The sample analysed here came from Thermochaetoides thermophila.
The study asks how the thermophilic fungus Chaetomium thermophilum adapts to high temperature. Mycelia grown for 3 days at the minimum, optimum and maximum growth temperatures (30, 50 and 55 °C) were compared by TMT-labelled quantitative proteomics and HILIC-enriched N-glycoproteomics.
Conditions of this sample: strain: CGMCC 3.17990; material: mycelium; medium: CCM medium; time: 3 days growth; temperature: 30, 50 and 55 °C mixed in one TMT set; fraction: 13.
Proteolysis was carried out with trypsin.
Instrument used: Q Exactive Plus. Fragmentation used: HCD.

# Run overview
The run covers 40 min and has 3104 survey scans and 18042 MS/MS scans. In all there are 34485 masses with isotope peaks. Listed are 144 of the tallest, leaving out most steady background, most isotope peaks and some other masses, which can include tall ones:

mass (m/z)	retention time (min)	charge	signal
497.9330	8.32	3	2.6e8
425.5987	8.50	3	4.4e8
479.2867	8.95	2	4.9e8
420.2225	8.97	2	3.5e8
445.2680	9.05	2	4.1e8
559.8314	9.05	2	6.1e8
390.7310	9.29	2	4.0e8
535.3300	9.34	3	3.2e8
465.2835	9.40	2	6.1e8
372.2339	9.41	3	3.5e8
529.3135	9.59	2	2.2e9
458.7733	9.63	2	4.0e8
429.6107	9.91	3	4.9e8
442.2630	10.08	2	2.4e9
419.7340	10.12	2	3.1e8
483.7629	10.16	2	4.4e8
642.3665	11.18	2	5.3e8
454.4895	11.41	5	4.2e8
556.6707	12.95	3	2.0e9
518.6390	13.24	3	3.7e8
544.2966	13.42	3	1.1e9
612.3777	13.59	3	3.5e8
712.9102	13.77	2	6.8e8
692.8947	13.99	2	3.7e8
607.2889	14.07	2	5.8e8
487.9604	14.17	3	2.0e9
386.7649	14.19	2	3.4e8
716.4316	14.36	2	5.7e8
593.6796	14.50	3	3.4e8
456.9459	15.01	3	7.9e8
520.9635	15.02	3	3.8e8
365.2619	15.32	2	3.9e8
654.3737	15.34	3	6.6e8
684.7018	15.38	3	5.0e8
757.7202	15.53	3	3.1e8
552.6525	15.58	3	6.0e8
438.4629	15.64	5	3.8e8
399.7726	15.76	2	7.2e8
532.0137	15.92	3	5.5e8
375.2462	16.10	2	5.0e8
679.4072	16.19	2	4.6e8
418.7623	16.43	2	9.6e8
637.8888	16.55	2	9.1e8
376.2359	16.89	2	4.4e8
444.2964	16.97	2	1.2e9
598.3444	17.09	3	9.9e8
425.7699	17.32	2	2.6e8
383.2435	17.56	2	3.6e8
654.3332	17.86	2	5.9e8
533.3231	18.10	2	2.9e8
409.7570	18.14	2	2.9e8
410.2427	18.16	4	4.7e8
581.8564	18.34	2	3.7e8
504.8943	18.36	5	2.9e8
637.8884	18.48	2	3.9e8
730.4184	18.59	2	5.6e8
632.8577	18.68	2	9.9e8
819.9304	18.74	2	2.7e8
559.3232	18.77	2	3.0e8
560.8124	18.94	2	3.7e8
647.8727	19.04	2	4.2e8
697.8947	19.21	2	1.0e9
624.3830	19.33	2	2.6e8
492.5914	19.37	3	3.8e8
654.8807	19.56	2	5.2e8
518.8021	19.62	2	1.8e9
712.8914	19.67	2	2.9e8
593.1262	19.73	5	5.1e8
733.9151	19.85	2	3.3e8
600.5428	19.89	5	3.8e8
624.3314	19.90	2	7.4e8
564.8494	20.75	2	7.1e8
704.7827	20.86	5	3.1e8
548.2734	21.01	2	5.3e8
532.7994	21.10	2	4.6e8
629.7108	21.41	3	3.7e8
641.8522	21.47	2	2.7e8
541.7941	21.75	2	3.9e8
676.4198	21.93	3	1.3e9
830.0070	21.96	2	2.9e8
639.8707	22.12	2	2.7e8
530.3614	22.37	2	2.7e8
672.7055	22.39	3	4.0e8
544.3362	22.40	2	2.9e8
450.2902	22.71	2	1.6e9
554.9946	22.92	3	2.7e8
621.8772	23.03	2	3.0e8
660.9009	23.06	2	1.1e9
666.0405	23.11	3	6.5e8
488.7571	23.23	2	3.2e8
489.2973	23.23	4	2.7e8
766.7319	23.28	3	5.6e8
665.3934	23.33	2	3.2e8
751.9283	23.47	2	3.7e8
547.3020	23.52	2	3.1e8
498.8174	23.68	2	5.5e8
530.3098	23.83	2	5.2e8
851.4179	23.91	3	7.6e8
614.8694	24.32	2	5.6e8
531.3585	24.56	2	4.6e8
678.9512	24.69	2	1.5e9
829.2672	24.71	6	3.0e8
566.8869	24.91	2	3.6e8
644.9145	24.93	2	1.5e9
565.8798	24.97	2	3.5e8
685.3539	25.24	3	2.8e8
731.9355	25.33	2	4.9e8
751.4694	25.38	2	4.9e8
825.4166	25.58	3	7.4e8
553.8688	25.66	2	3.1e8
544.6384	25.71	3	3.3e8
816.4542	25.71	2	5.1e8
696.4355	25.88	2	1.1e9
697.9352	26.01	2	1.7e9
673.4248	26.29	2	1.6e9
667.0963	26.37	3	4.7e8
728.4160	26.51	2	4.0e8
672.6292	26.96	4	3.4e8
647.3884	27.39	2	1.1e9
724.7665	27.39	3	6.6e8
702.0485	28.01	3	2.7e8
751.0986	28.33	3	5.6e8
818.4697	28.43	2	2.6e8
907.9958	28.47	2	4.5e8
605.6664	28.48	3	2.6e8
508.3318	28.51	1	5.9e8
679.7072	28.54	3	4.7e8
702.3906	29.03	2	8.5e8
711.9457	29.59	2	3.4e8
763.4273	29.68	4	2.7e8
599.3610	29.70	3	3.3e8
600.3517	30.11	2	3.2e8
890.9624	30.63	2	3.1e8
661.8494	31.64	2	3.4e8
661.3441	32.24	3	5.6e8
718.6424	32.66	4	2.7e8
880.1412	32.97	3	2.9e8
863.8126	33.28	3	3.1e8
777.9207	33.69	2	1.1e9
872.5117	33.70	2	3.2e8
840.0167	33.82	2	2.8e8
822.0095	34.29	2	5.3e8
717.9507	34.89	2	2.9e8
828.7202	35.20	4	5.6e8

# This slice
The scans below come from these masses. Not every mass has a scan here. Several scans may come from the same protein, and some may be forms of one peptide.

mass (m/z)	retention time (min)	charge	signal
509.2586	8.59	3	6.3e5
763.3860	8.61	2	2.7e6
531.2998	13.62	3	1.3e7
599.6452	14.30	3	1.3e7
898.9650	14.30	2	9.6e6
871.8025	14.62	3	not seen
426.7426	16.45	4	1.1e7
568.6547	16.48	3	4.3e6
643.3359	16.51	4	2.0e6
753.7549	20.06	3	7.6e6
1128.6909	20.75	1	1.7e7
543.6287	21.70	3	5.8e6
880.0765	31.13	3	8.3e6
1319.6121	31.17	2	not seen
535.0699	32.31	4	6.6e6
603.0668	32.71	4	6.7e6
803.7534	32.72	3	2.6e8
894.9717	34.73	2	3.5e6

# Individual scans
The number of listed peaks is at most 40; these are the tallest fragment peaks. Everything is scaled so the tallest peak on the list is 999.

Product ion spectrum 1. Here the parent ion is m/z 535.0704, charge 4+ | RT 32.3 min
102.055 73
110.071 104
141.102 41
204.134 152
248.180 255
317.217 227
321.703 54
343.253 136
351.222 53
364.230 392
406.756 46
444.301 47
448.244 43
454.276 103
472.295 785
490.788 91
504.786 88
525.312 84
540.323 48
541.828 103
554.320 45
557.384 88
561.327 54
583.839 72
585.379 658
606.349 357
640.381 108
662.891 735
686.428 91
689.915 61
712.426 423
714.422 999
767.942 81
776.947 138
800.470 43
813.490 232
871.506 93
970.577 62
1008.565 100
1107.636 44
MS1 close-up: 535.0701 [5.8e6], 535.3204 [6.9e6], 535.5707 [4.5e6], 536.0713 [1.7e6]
Sequence: [+229.1629]-IELEVLESLQAH[+57.0215]LK[+229.1629]
Assignment confidence: moderate
Source protein: ATP synthase subunit delta, mitochondrial (CTHT_0024170, G0S5B0, Chaetomium thermophilum), if the peptide is right
Fragment ions:
102.055 73 immonium E
110.071 104 immonium H
141.102 41 n/a
204.134 152 n/a
248.180 255 n/a
317.217 227 n/a
321.703 54 n/a
343.253 136 b1
351.222 53 n/a
364.230 392 n/a
406.756 46 n/a
444.301 47 a2
448.244 43 n/a
454.276 103 n/a
472.295 785 b2
490.788 91 n/a
504.786 88 n/a
525.312 84 n/a
540.323 48 n/a
541.828 103 y7++
554.320 45 n/a
557.384 88 a3
561.327 54 n/a
583.839 72 n/a
585.379 658 b3
606.349 357 y8++
640.381 108 n/a
662.891 735 y9++
686.428 91 a4
689.915 61 n/a
712.426 423 y10++
714.422 999 b4
767.942 81 y11-H2O++
776.947 138 y11++
800.470 43 n/a
813.490 232 b5
871.506 93 n/a
970.577 62 n/a
1008.565 100 n/a
1107.636 44 n/a

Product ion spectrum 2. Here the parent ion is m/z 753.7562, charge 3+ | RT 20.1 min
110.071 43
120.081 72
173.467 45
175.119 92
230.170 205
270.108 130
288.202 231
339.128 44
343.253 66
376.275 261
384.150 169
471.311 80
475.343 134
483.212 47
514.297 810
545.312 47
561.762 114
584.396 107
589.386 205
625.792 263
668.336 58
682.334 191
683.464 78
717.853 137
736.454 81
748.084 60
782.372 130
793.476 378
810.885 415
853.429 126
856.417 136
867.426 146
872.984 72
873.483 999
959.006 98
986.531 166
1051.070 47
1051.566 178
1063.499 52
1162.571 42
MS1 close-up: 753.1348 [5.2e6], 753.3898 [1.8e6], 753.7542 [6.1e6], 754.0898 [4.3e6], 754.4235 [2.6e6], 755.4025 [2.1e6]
Sequence: [+229.1629]-LGAIVGGQTSC[+57.0215]K[+229.1629]DPEIR
Assignment confidence: high
Source protein: Prephenate dehydrogenase [NADP(+)] (CTHT_0027030, G0S6V7, Chaetomium thermophilum)
Fragment ions:
110.071 43 n/a
120.081 72 n/a
173.467 45 n/a
175.119 92 y1
230.170 205 tag ion
270.108 130 n/a
288.202 231 y2
339.128 44 n/a
343.253 66 b1
376.275 261 n/a
384.150 169 n/a
471.311 80 b3
475.343 134 n/a
483.212 47 n/a
514.297 810 y4
545.312 47 n/a
561.762 114 n/a
584.396 107 b4
589.386 205 n/a
625.792 263 n/a
668.336 58 n/a
682.334 191 n/a
683.464 78 b5
717.853 137 n/a
736.454 81 n/a
748.084 60 precursor-NH3+++
782.372 130 n/a
793.476 378 n/a
810.885 415 n/a
853.429 126 n/a
856.417 136 n/a
867.426 146 n/a
872.984 72 n/a
873.483 999 b13++
959.006 98 y16++
986.531 166 b15++
1051.070 47 n/a
1051.566 178 n/a
1063.499 52 n/a
1162.571 42 n/a

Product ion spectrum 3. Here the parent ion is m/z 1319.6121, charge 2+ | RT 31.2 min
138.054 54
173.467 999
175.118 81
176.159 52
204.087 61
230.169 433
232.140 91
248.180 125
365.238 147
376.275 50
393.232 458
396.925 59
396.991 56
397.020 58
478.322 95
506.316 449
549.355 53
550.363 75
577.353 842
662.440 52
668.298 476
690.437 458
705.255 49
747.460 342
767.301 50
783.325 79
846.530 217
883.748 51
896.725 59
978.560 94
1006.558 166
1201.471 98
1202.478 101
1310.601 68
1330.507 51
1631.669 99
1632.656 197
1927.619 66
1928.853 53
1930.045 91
Sequence: [+229.1629]-YLAIGVC[+57.0215]PGFETGMEDYSGEGR picked at isotope +1
Assignment confidence: very high
Source protein: Uncharacterized protein (CTHT_0034550, G0S6D7, Chaetomium thermophilum)
Fragment ions:
138.054 54 n/a
173.467 999 n/a
175.118 81 y1
176.159 52 n/a
204.087 61 n/a
230.169 433 tag ion
232.140 91 y2
248.180 125 n/a
365.238 147 a1
376.275 50 n/a
393.232 458 b1
396.925 59 n/a
396.991 56 n/a
397.020 58 n/a
478.322 95 a2
506.316 449 b2
549.355 53 a3
550.363 75 a3 iso1
577.353 842 b3
662.440 52 a4
668.298 476 y6
690.437 458 b4
705.255 49 n/a
747.460 342 b5
767.301 50 n/a
783.325 79 y7
846.530 217 b6
883.748 51 n/a
896.725 59 n/a
978.560 94 a7
1006.558 166 b7
1201.471 98 y11
1202.478 101 y11 iso1
1310.601 68 precursor-NH3++
1330.507 51 y12
1631.669 99 y15
1632.656 197 n/a
1927.619 66 n/a
1928.853 53 n/a
1930.045 91 n/a

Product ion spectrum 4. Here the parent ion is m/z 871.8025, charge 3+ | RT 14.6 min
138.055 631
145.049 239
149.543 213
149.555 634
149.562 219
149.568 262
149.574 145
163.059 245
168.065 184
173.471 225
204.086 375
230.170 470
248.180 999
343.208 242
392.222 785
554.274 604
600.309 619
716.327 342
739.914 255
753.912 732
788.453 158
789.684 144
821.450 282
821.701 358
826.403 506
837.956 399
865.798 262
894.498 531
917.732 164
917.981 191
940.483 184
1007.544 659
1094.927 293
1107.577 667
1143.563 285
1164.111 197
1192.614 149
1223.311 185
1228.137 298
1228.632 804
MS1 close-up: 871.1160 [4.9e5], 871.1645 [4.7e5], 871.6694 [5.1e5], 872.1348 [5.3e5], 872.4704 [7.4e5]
Sequence: [+229.1629]-GPSSSSGSSVSK[+229.1629]PALPEPSGPSR
Assignment confidence: low
Source protein: Seipin-like protein (CTHT_0042810, G0SAM5, Chaetomium thermophilum), if the peptide is right
Fragment ions:
138.055 631 n/a
145.049 239 n/a
149.543 213 n/a
149.555 634 n/a
149.562 219 n/a
149.568 262 n/a
149.574 145 n/a
163.059 245 n/a
168.065 184 n/a
173.471 225 n/a
204.086 375 n/a
230.170 470 tag ion
248.180 999 n/a
343.208 242 n/a
392.222 785 n/a
554.274 604 n/a
600.309 619 y6
716.327 342 n/a
739.914 255 n/a
753.912 732 b12++
788.453 158 n/a
789.684 144 n/a
821.450 282 n/a
821.701 358 n/a
826.403 506 y8
837.956 399 b14++
865.798 262 precursor-H2O+++
894.498 531 b15++
917.732 164 n/a
917.981 191 n/a
940.483 184 n/a
1007.544 659 b17++
1094.927 293 n/a
1107.577 667 y11
1143.563 285 n/a
1164.111 197 y22++
1192.614 149 n/a
1223.311 185 n/a
1228.137 298 n/a
1228.632 804 n/a

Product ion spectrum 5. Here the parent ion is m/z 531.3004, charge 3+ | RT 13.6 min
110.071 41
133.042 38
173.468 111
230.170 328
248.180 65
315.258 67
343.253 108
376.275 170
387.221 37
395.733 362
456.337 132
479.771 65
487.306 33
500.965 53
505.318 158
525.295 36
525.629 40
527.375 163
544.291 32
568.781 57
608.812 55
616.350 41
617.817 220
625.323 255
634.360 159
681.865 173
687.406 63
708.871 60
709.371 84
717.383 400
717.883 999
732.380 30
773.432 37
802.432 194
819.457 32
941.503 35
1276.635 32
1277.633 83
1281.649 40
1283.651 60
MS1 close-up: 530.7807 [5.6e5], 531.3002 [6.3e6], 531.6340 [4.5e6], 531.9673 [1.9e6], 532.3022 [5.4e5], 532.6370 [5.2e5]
Sequence: [+229.1629]-ILAC[+57.0215]DREEK[+229.1629]
Assignment confidence: very high
Source protein: Prephenate dehydrogenase [NADP(+)] (CTHT_0027030, G0S6V7, Chaetomium thermophilum)
Fragment ions:
110.071 41 n/a
133.042 38 immonium C(cam)
173.468 111 n/a
230.170 328 tag ion
248.180 65 n/a
315.258 67 a1
343.253 108 b1
376.275 170 y1
387.221 37 y4-NH3++
395.733 362 y4++
456.337 132 b2
479.771 65 b6++
487.306 33 y2-H2O
500.965 53 n/a
505.318 158 y2
525.295 36 precursor-H2O+++
525.629 40 precursor-NH3+++
527.375 163 b3
544.291 32 b7++
568.781 57 y7++
608.812 55 b8++
616.350 41 y3-H2O
617.817 220 n/a
625.323 255 y8++
634.360 159 y3
681.865 173 n/a
687.406 63 b4
708.871 60 n/a
709.371 84 n/a
717.383 400 n/a
717.883 999 n/a
732.380 30 n/a
773.432 37 y4-NH3
802.432 194 b5
819.457 32 n/a
941.503 35 b6-NH3
1276.635 32 n/a
1277.633 83 n/a
1281.649 40 n/a
1283.651 60 n/a

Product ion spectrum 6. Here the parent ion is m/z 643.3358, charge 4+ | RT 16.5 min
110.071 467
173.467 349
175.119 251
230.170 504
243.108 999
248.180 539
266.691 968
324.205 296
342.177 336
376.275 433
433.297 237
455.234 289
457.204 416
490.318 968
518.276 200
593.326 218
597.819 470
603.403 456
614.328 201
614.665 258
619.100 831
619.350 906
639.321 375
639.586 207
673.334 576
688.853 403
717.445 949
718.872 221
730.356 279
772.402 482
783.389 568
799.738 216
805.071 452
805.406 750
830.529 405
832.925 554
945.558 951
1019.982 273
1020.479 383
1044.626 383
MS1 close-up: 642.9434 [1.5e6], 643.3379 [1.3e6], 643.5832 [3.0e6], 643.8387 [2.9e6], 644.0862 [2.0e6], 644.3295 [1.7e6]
Sequence: [+229.1629]-SSNPDRDYLVPATYDDK[+229.1629]R
Assignment confidence: high
Source protein: Uncharacterized protein (CTHT_0006670, G0RYH1, Chaetomium thermophilum)
Fragment ions:
110.071 467 n/a
173.467 349 n/a
175.119 251 y1
230.170 504 tag ion
243.108 999 n/a
248.180 539 n/a
266.691 968 y2++
324.205 296 y3++
342.177 336 n/a
376.275 433 n/a
433.297 237 n/a
455.234 289 n/a
457.204 416 n/a
490.318 968 n/a
518.276 200 b3
593.326 218 n/a
597.819 470 y8++
603.403 456 n/a
614.328 201 y13+++
614.665 258 y13+++ iso1
619.100 831 n/a
619.350 906 n/a
639.321 375 b9++
639.586 207 n/a
673.334 576 n/a
688.853 403 b10++
717.445 949 n/a
718.872 221 n/a
730.356 279 b5
772.402 482 n/a
783.389 568 n/a
799.738 216 n/a
805.071 452 n/a
805.406 750 n/a
830.529 405 n/a
832.925 554 n/a
945.558 951 n/a
1019.982 273 b16++
1020.479 383 b16++ iso1
1044.626 383 n/a

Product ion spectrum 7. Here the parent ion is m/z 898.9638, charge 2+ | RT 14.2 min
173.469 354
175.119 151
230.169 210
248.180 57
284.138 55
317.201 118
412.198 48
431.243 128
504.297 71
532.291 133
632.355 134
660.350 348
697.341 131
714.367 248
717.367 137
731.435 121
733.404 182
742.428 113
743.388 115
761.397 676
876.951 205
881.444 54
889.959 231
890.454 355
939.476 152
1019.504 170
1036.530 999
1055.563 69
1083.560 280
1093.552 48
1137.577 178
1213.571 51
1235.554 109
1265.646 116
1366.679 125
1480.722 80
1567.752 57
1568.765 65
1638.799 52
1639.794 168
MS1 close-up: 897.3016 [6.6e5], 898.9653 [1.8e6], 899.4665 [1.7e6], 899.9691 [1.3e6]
Sequence: [+229.1629]-SNTQTPPQPWQQR
Assignment confidence: very high
Source protein: Uncharacterized protein (CTHT_0034550, G0S6D7, Chaetomium thermophilum)
Fragment ions:
173.469 354 n/a
175.119 151 y1
230.169 210 tag ion
248.180 57 n/a
284.138 55 internal PW
317.201 118 b1
412.198 48 internal QPW
431.243 128 b2
504.297 71 a3
532.291 133 b3
632.355 134 a4
660.350 348 b4
697.341 131 y5-NH3
714.367 248 y5
717.367 137 n/a
731.435 121 n/a
733.404 182 a5
742.428 113 n/a
743.388 115 b5-H2O
761.397 676 b5
876.951 205 n/a
881.444 54 n/a
889.959 231 precursor-H2O++
890.454 355 precursor-NH3++
939.476 152 y7
1019.504 170 y8-NH3
1036.530 999 y8
1055.563 69 a8
1083.560 280 b8
1093.552 48 n/a
1137.577 178 y9
1213.571 51 n/a
1235.554 109 n/a
1265.646 116 y10
1366.679 125 n/a
1480.722 80 y12
1567.752 57 n/a
1568.765 65 n/a
1638.799 52 n/a
1639.794 168 n/a

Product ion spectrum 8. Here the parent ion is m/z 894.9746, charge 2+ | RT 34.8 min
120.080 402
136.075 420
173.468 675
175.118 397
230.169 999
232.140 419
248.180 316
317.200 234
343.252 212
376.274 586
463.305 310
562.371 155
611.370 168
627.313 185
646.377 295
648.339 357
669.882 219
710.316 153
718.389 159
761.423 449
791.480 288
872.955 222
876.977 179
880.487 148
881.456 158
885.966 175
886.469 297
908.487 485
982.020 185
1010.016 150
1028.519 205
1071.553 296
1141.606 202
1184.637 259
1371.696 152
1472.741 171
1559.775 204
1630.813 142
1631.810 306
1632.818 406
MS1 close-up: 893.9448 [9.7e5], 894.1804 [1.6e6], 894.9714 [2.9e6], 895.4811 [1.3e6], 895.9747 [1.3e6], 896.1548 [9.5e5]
Sequence: [+229.1629]-STTELFYLMLEGR
Assignment confidence: very high
Source protein: Prephenate dehydrogenase [NADP(+)] (CTHT_0027030, G0S6V7, Chaetomium thermophilum)
Fragment ions:
120.080 402 immonium F
136.075 420 immonium Y
173.468 675 n/a
175.118 397 y1
230.169 999 tag ion
232.140 419 y2
248.180 316 n/a
317.200 234 b1
343.252 212 n/a
376.274 586 n/a
463.305 310 n/a
562.371 155 n/a
611.370 168 n/a
627.313 185 y10-NH3++
646.377 295 n/a
648.339 357 b4
669.882 219 n/a
710.316 153 n/a
718.389 159 y6
761.423 449 b5
791.480 288 n/a
872.955 222 n/a
876.977 179 n/a
880.487 148 n/a
881.456 158 y7
885.966 175 precursor-H2O++
886.469 297 precursor-H2O++ iso1
908.487 485 b6
982.020 185 n/a
1010.016 150 n/a
1028.519 205 y8
1071.553 296 b7
1141.606 202 y9
1184.637 259 b8
1371.696 152 y11
1472.741 171 y12
1559.775 204 n/a
1630.813 142 n/a
1631.810 306 n/a
1632.818 406 n/a

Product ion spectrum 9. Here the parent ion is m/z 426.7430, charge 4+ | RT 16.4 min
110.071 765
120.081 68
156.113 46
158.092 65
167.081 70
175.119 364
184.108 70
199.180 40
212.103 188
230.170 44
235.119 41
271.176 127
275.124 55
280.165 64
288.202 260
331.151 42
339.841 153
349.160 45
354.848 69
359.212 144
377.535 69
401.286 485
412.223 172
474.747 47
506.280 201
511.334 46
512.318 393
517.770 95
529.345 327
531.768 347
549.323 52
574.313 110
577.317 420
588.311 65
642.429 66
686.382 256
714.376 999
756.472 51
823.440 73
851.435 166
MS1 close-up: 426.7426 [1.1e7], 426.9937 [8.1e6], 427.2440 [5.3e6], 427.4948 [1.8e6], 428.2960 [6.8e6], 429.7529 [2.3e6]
Sequence: [+229.1629]-EFAHHPNIQILR
Assignment confidence: very high
Source protein: Prephenate dehydrogenase [NADP(+)] (CTHT_0027030, G0S6V7, Chaetomium thermophilum)
Fragment ions:
110.071 765 immonium H
120.081 68 immonium F
156.113 46 n/a
158.092 65 y1-NH3
167.081 70 n/a
175.119 364 y1
184.108 70 internal PN-CO
199.180 40 n/a
212.103 188 internal PN
230.170 44 tag ion
235.119 41 internal HP
271.176 127 y2-NH3
275.124 55 internal HH
280.165 64 n/a
288.202 260 y2
331.151 42 n/a
339.841 153 n/a
349.160 45 internal HPN
354.848 69 b7+++
359.212 144 b1
377.535 69 n/a
401.286 485 y3
412.223 172 n/a
474.747 47 b6++
506.280 201 b2
511.334 46 y4-H2O
512.318 393 y4-NH3
517.770 95 n/a
529.345 327 y4
531.768 347 b7++
549.323 52 a3
574.313 110 n/a
577.317 420 b3
588.311 65 b8++
642.429 66 y5
686.382 256 a4
714.376 999 b4
756.472 51 y6
823.440 73 a5
851.435 166 b5

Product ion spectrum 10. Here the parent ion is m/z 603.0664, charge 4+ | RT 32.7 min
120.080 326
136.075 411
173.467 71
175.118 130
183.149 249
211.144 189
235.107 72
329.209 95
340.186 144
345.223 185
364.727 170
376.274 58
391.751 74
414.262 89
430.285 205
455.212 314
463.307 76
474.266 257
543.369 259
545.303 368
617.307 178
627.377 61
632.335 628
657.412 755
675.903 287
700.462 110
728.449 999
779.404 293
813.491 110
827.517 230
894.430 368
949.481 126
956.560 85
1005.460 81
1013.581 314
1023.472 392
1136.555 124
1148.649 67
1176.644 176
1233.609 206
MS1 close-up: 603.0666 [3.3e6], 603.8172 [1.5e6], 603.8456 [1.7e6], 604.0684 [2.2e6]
Sequence: [+229.1629]-LSINAVEGYPLEDFSAEAVR
Assignment confidence: very high
Source protein: ATP synthase subunit delta, mitochondrial (CTHT_0024170, G0S5B0, Chaetomium thermophilum)
Fragment ions:
120.080 326 immonium F
136.075 411 immonium Y
173.467 71 n/a
175.118 130 y1
183.149 249 internal PL-CO
211.144 189 internal PL
235.107 72 internal FS
329.209 95 n/a
340.186 144 internal PLE
345.223 185 y3
364.727 170 n/a
376.274 58 n/a
391.751 74 n/a
414.262 89 n/a
430.285 205 b2
455.212 314 internal PLED
463.307 76 n/a
474.266 257 y4
543.369 259 b3
545.303 368 y5
617.307 178 y11++
627.377 61 n/a
632.335 628 y6
657.412 755 b4
675.903 287 n/a
700.462 110 n/a
728.449 999 b5
779.404 293 y7
813.491 110 n/a
827.517 230 b6
894.430 368 y8
949.481 126 n/a
956.560 85 b7
1005.460 81 y9-H2O
1013.581 314 b8
1023.472 392 y9
1136.555 124 y10
1148.649 67 a9
1176.644 176 b9
1233.609 206 y11

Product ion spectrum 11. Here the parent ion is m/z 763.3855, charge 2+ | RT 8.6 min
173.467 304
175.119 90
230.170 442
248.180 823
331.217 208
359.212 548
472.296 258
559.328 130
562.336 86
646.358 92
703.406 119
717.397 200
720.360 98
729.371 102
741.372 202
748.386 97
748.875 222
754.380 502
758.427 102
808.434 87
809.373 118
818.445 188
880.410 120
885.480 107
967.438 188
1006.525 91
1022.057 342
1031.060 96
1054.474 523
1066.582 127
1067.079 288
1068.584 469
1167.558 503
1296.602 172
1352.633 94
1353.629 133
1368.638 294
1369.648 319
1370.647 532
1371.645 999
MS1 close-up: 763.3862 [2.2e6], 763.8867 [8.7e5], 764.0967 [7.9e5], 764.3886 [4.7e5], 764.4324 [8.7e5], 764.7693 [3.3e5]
Sequence: [+229.1629]-EISSATSTSGGSGR
Assignment confidence: very high
Source protein: mitogen-activated protein kinase kinase (CTHT_0015100, G0S1W8, Chaetomium thermophilum)
Fragment ions:
173.467 304 n/a
175.119 90 y1
230.170 442 tag ion
248.180 823 n/a
331.217 208 a1
359.212 548 b1
472.296 258 b2
559.328 130 b3
562.336 86 n/a
646.358 92 b4
703.406 119 n/a
717.397 200 b5
720.360 98 n/a
729.371 102 n/a
741.372 202 n/a
748.386 97 n/a
748.875 222 n/a
754.380 502 precursor-H2O++
758.427 102 n/a
808.434 87 n/a
809.373 118 y9
818.445 188 b6
880.410 120 y10
885.480 107 n/a
967.438 188 y11
1006.525 91 b8
1022.057 342 n/a
1031.060 96 n/a
1054.474 523 y12
1066.582 127 n/a
1067.079 288 n/a
1068.584 469 n/a
1167.558 503 y13
1296.602 172 n/a
1352.633 94 n/a
1353.629 133 n/a
1368.638 294 n/a
1369.648 319 n/a
1370.647 532 n/a
1371.645 999 n/a

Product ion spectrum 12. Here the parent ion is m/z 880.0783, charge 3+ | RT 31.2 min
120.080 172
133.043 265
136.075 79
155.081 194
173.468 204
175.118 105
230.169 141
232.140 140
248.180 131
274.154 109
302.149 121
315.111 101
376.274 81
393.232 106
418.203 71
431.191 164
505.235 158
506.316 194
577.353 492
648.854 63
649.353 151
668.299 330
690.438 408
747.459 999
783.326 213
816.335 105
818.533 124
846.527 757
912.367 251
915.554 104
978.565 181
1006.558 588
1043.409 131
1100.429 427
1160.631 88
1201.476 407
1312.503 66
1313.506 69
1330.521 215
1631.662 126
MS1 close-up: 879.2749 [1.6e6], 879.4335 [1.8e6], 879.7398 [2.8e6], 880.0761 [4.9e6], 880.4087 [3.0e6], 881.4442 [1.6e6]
Sequence: [+229.1629]-YLAIGVC[+57.0215]PGFETGMEDYSGEGR picked at isotope +1
Assignment confidence: very high
Source protein: Uncharacterized protein (CTHT_0034550, G0S6D7, Chaetomium thermophilum)
Fragment ions:
120.080 172 immonium F
133.043 265 immonium C(cam)
136.075 79 immonium Y
155.081 194 internal PG
173.468 204 n/a
175.118 105 y1
230.169 141 tag ion
232.140 140 y2
248.180 131 n/a
274.154 109 n/a
302.149 121 internal PGF
315.111 101 internal C[+57.0215]PG
376.274 81 n/a
393.232 106 b1
418.203 71 y4
431.191 164 internal PGFE
505.235 158 y5
506.316 194 b2
577.353 492 b3
648.854 63 n/a
649.353 151 n/a
668.299 330 y6
690.438 408 b4
747.459 999 b5
783.326 213 y7
816.335 105 y15++
818.533 124 a6
846.527 757 b6
912.367 251 y8
915.554 104 n/a
978.565 181 a7
1006.558 588 b7
1043.409 131 y9
1100.429 427 y10
1160.631 88 b9
1201.476 407 y11
1312.503 66 y12-H2O
1313.506 69 y12-H2O iso1
1330.521 215 y12
1631.662 126 y15

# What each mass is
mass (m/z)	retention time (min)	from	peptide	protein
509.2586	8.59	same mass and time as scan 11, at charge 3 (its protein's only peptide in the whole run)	[+229.1629]-EISSATSTSGGSGR	mitogen-activated protein kinase kinase (G0S1W8) (rests on one peptide)
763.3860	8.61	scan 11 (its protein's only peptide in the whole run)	[+229.1629]-EISSATSTSGGSGR	mitogen-activated protein kinase kinase (G0S1W8) (rests on one peptide)
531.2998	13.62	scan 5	[+229.1629]-ILAC[+57.0215]DREEK[+229.1629]	Prephenate dehydrogenase [NADP(+)] (G0S6V7)
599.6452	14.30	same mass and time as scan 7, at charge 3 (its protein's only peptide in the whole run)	[+229.1629]-SNTQTPPQPWQQR	Uncharacterized protein (G0S6D7) (rests on one peptide)
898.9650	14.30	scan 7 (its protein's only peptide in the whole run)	[+229.1629]-SNTQTPPQPWQQR	Uncharacterized protein (G0S6D7) (rests on one peptide)
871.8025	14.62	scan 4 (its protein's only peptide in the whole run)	[+229.1629]-GPSSSSGSSVSK[+229.1629]PALPEPSGPSR (uncertain)	Seipin-like protein (G0SAM5), if the peptide is right (rests on one peptide)
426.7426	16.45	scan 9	[+229.1629]-EFAHHPNIQILR	Prephenate dehydrogenase [NADP(+)] (G0S6V7)
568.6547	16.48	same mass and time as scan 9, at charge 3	[+229.1629]-EFAHHPNIQILR	Prephenate dehydrogenase [NADP(+)] (G0S6V7)
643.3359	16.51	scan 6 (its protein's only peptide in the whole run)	[+229.1629]-SSNPDRDYLVPATYDDK[+229.1629]R	Uncharacterized protein (G0RYH1) (rests on one peptide)
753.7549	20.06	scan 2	[+229.1629]-LGAIVGGQTSC[+57.0215]K[+229.1629]DPEIR	Prephenate dehydrogenase [NADP(+)] (G0S6V7)
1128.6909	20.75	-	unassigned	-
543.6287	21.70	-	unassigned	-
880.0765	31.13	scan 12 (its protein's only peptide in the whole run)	[+229.1629]-YLAIGVC[+57.0215]PGFETGMEDYSGEGR picked at isotope +1	Uncharacterized protein (G0S6D7) (rests on one peptide)
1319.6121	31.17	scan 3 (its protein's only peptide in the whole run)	[+229.1629]-YLAIGVC[+57.0215]PGFETGMEDYSGEGR picked at isotope +1	Uncharacterized protein (G0S6D7) (rests on one peptide)
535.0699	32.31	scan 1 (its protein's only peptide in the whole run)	[+229.1629]-IELEVLESLQAH[+57.0215]LK[+229.1629] (uncertain)	ATP synthase subunit delta, mitochondrial (G0S5B0), if the peptide is right (rests on one peptide)
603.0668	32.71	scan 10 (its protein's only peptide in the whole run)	[+229.1629]-LSINAVEGYPLEDFSAEAVR	ATP synthase subunit delta, mitochondrial (G0S5B0) (rests on one peptide)
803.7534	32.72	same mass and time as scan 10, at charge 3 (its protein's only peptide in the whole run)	[+229.1629]-LSINAVEGYPLEDFSAEAVR	ATP synthase subunit delta, mitochondrial (G0S5B0) (rests on one peptide)
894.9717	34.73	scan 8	[+229.1629]-STTELFYLMLEGR	Prephenate dehydrogenase [NADP(+)] (G0S6V7)

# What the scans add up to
- Scans 2, 5, 8 and 9: 4 peptides of Prephenate dehydrogenase [NADP(+)] (CTHT_0027030, G0S6V7, Chaetomium thermophilum). These scans cover residues 54-62, 69-80, 114-130 and 272-284 of its 464 residues.
- Scans 3, 7 and 12: 2 peptides of Uncharacterized protein (CTHT_0034550, G0S6D7, Chaetomium thermophilum). These scans cover residues 178-190 and 310-331 of its 350 residues.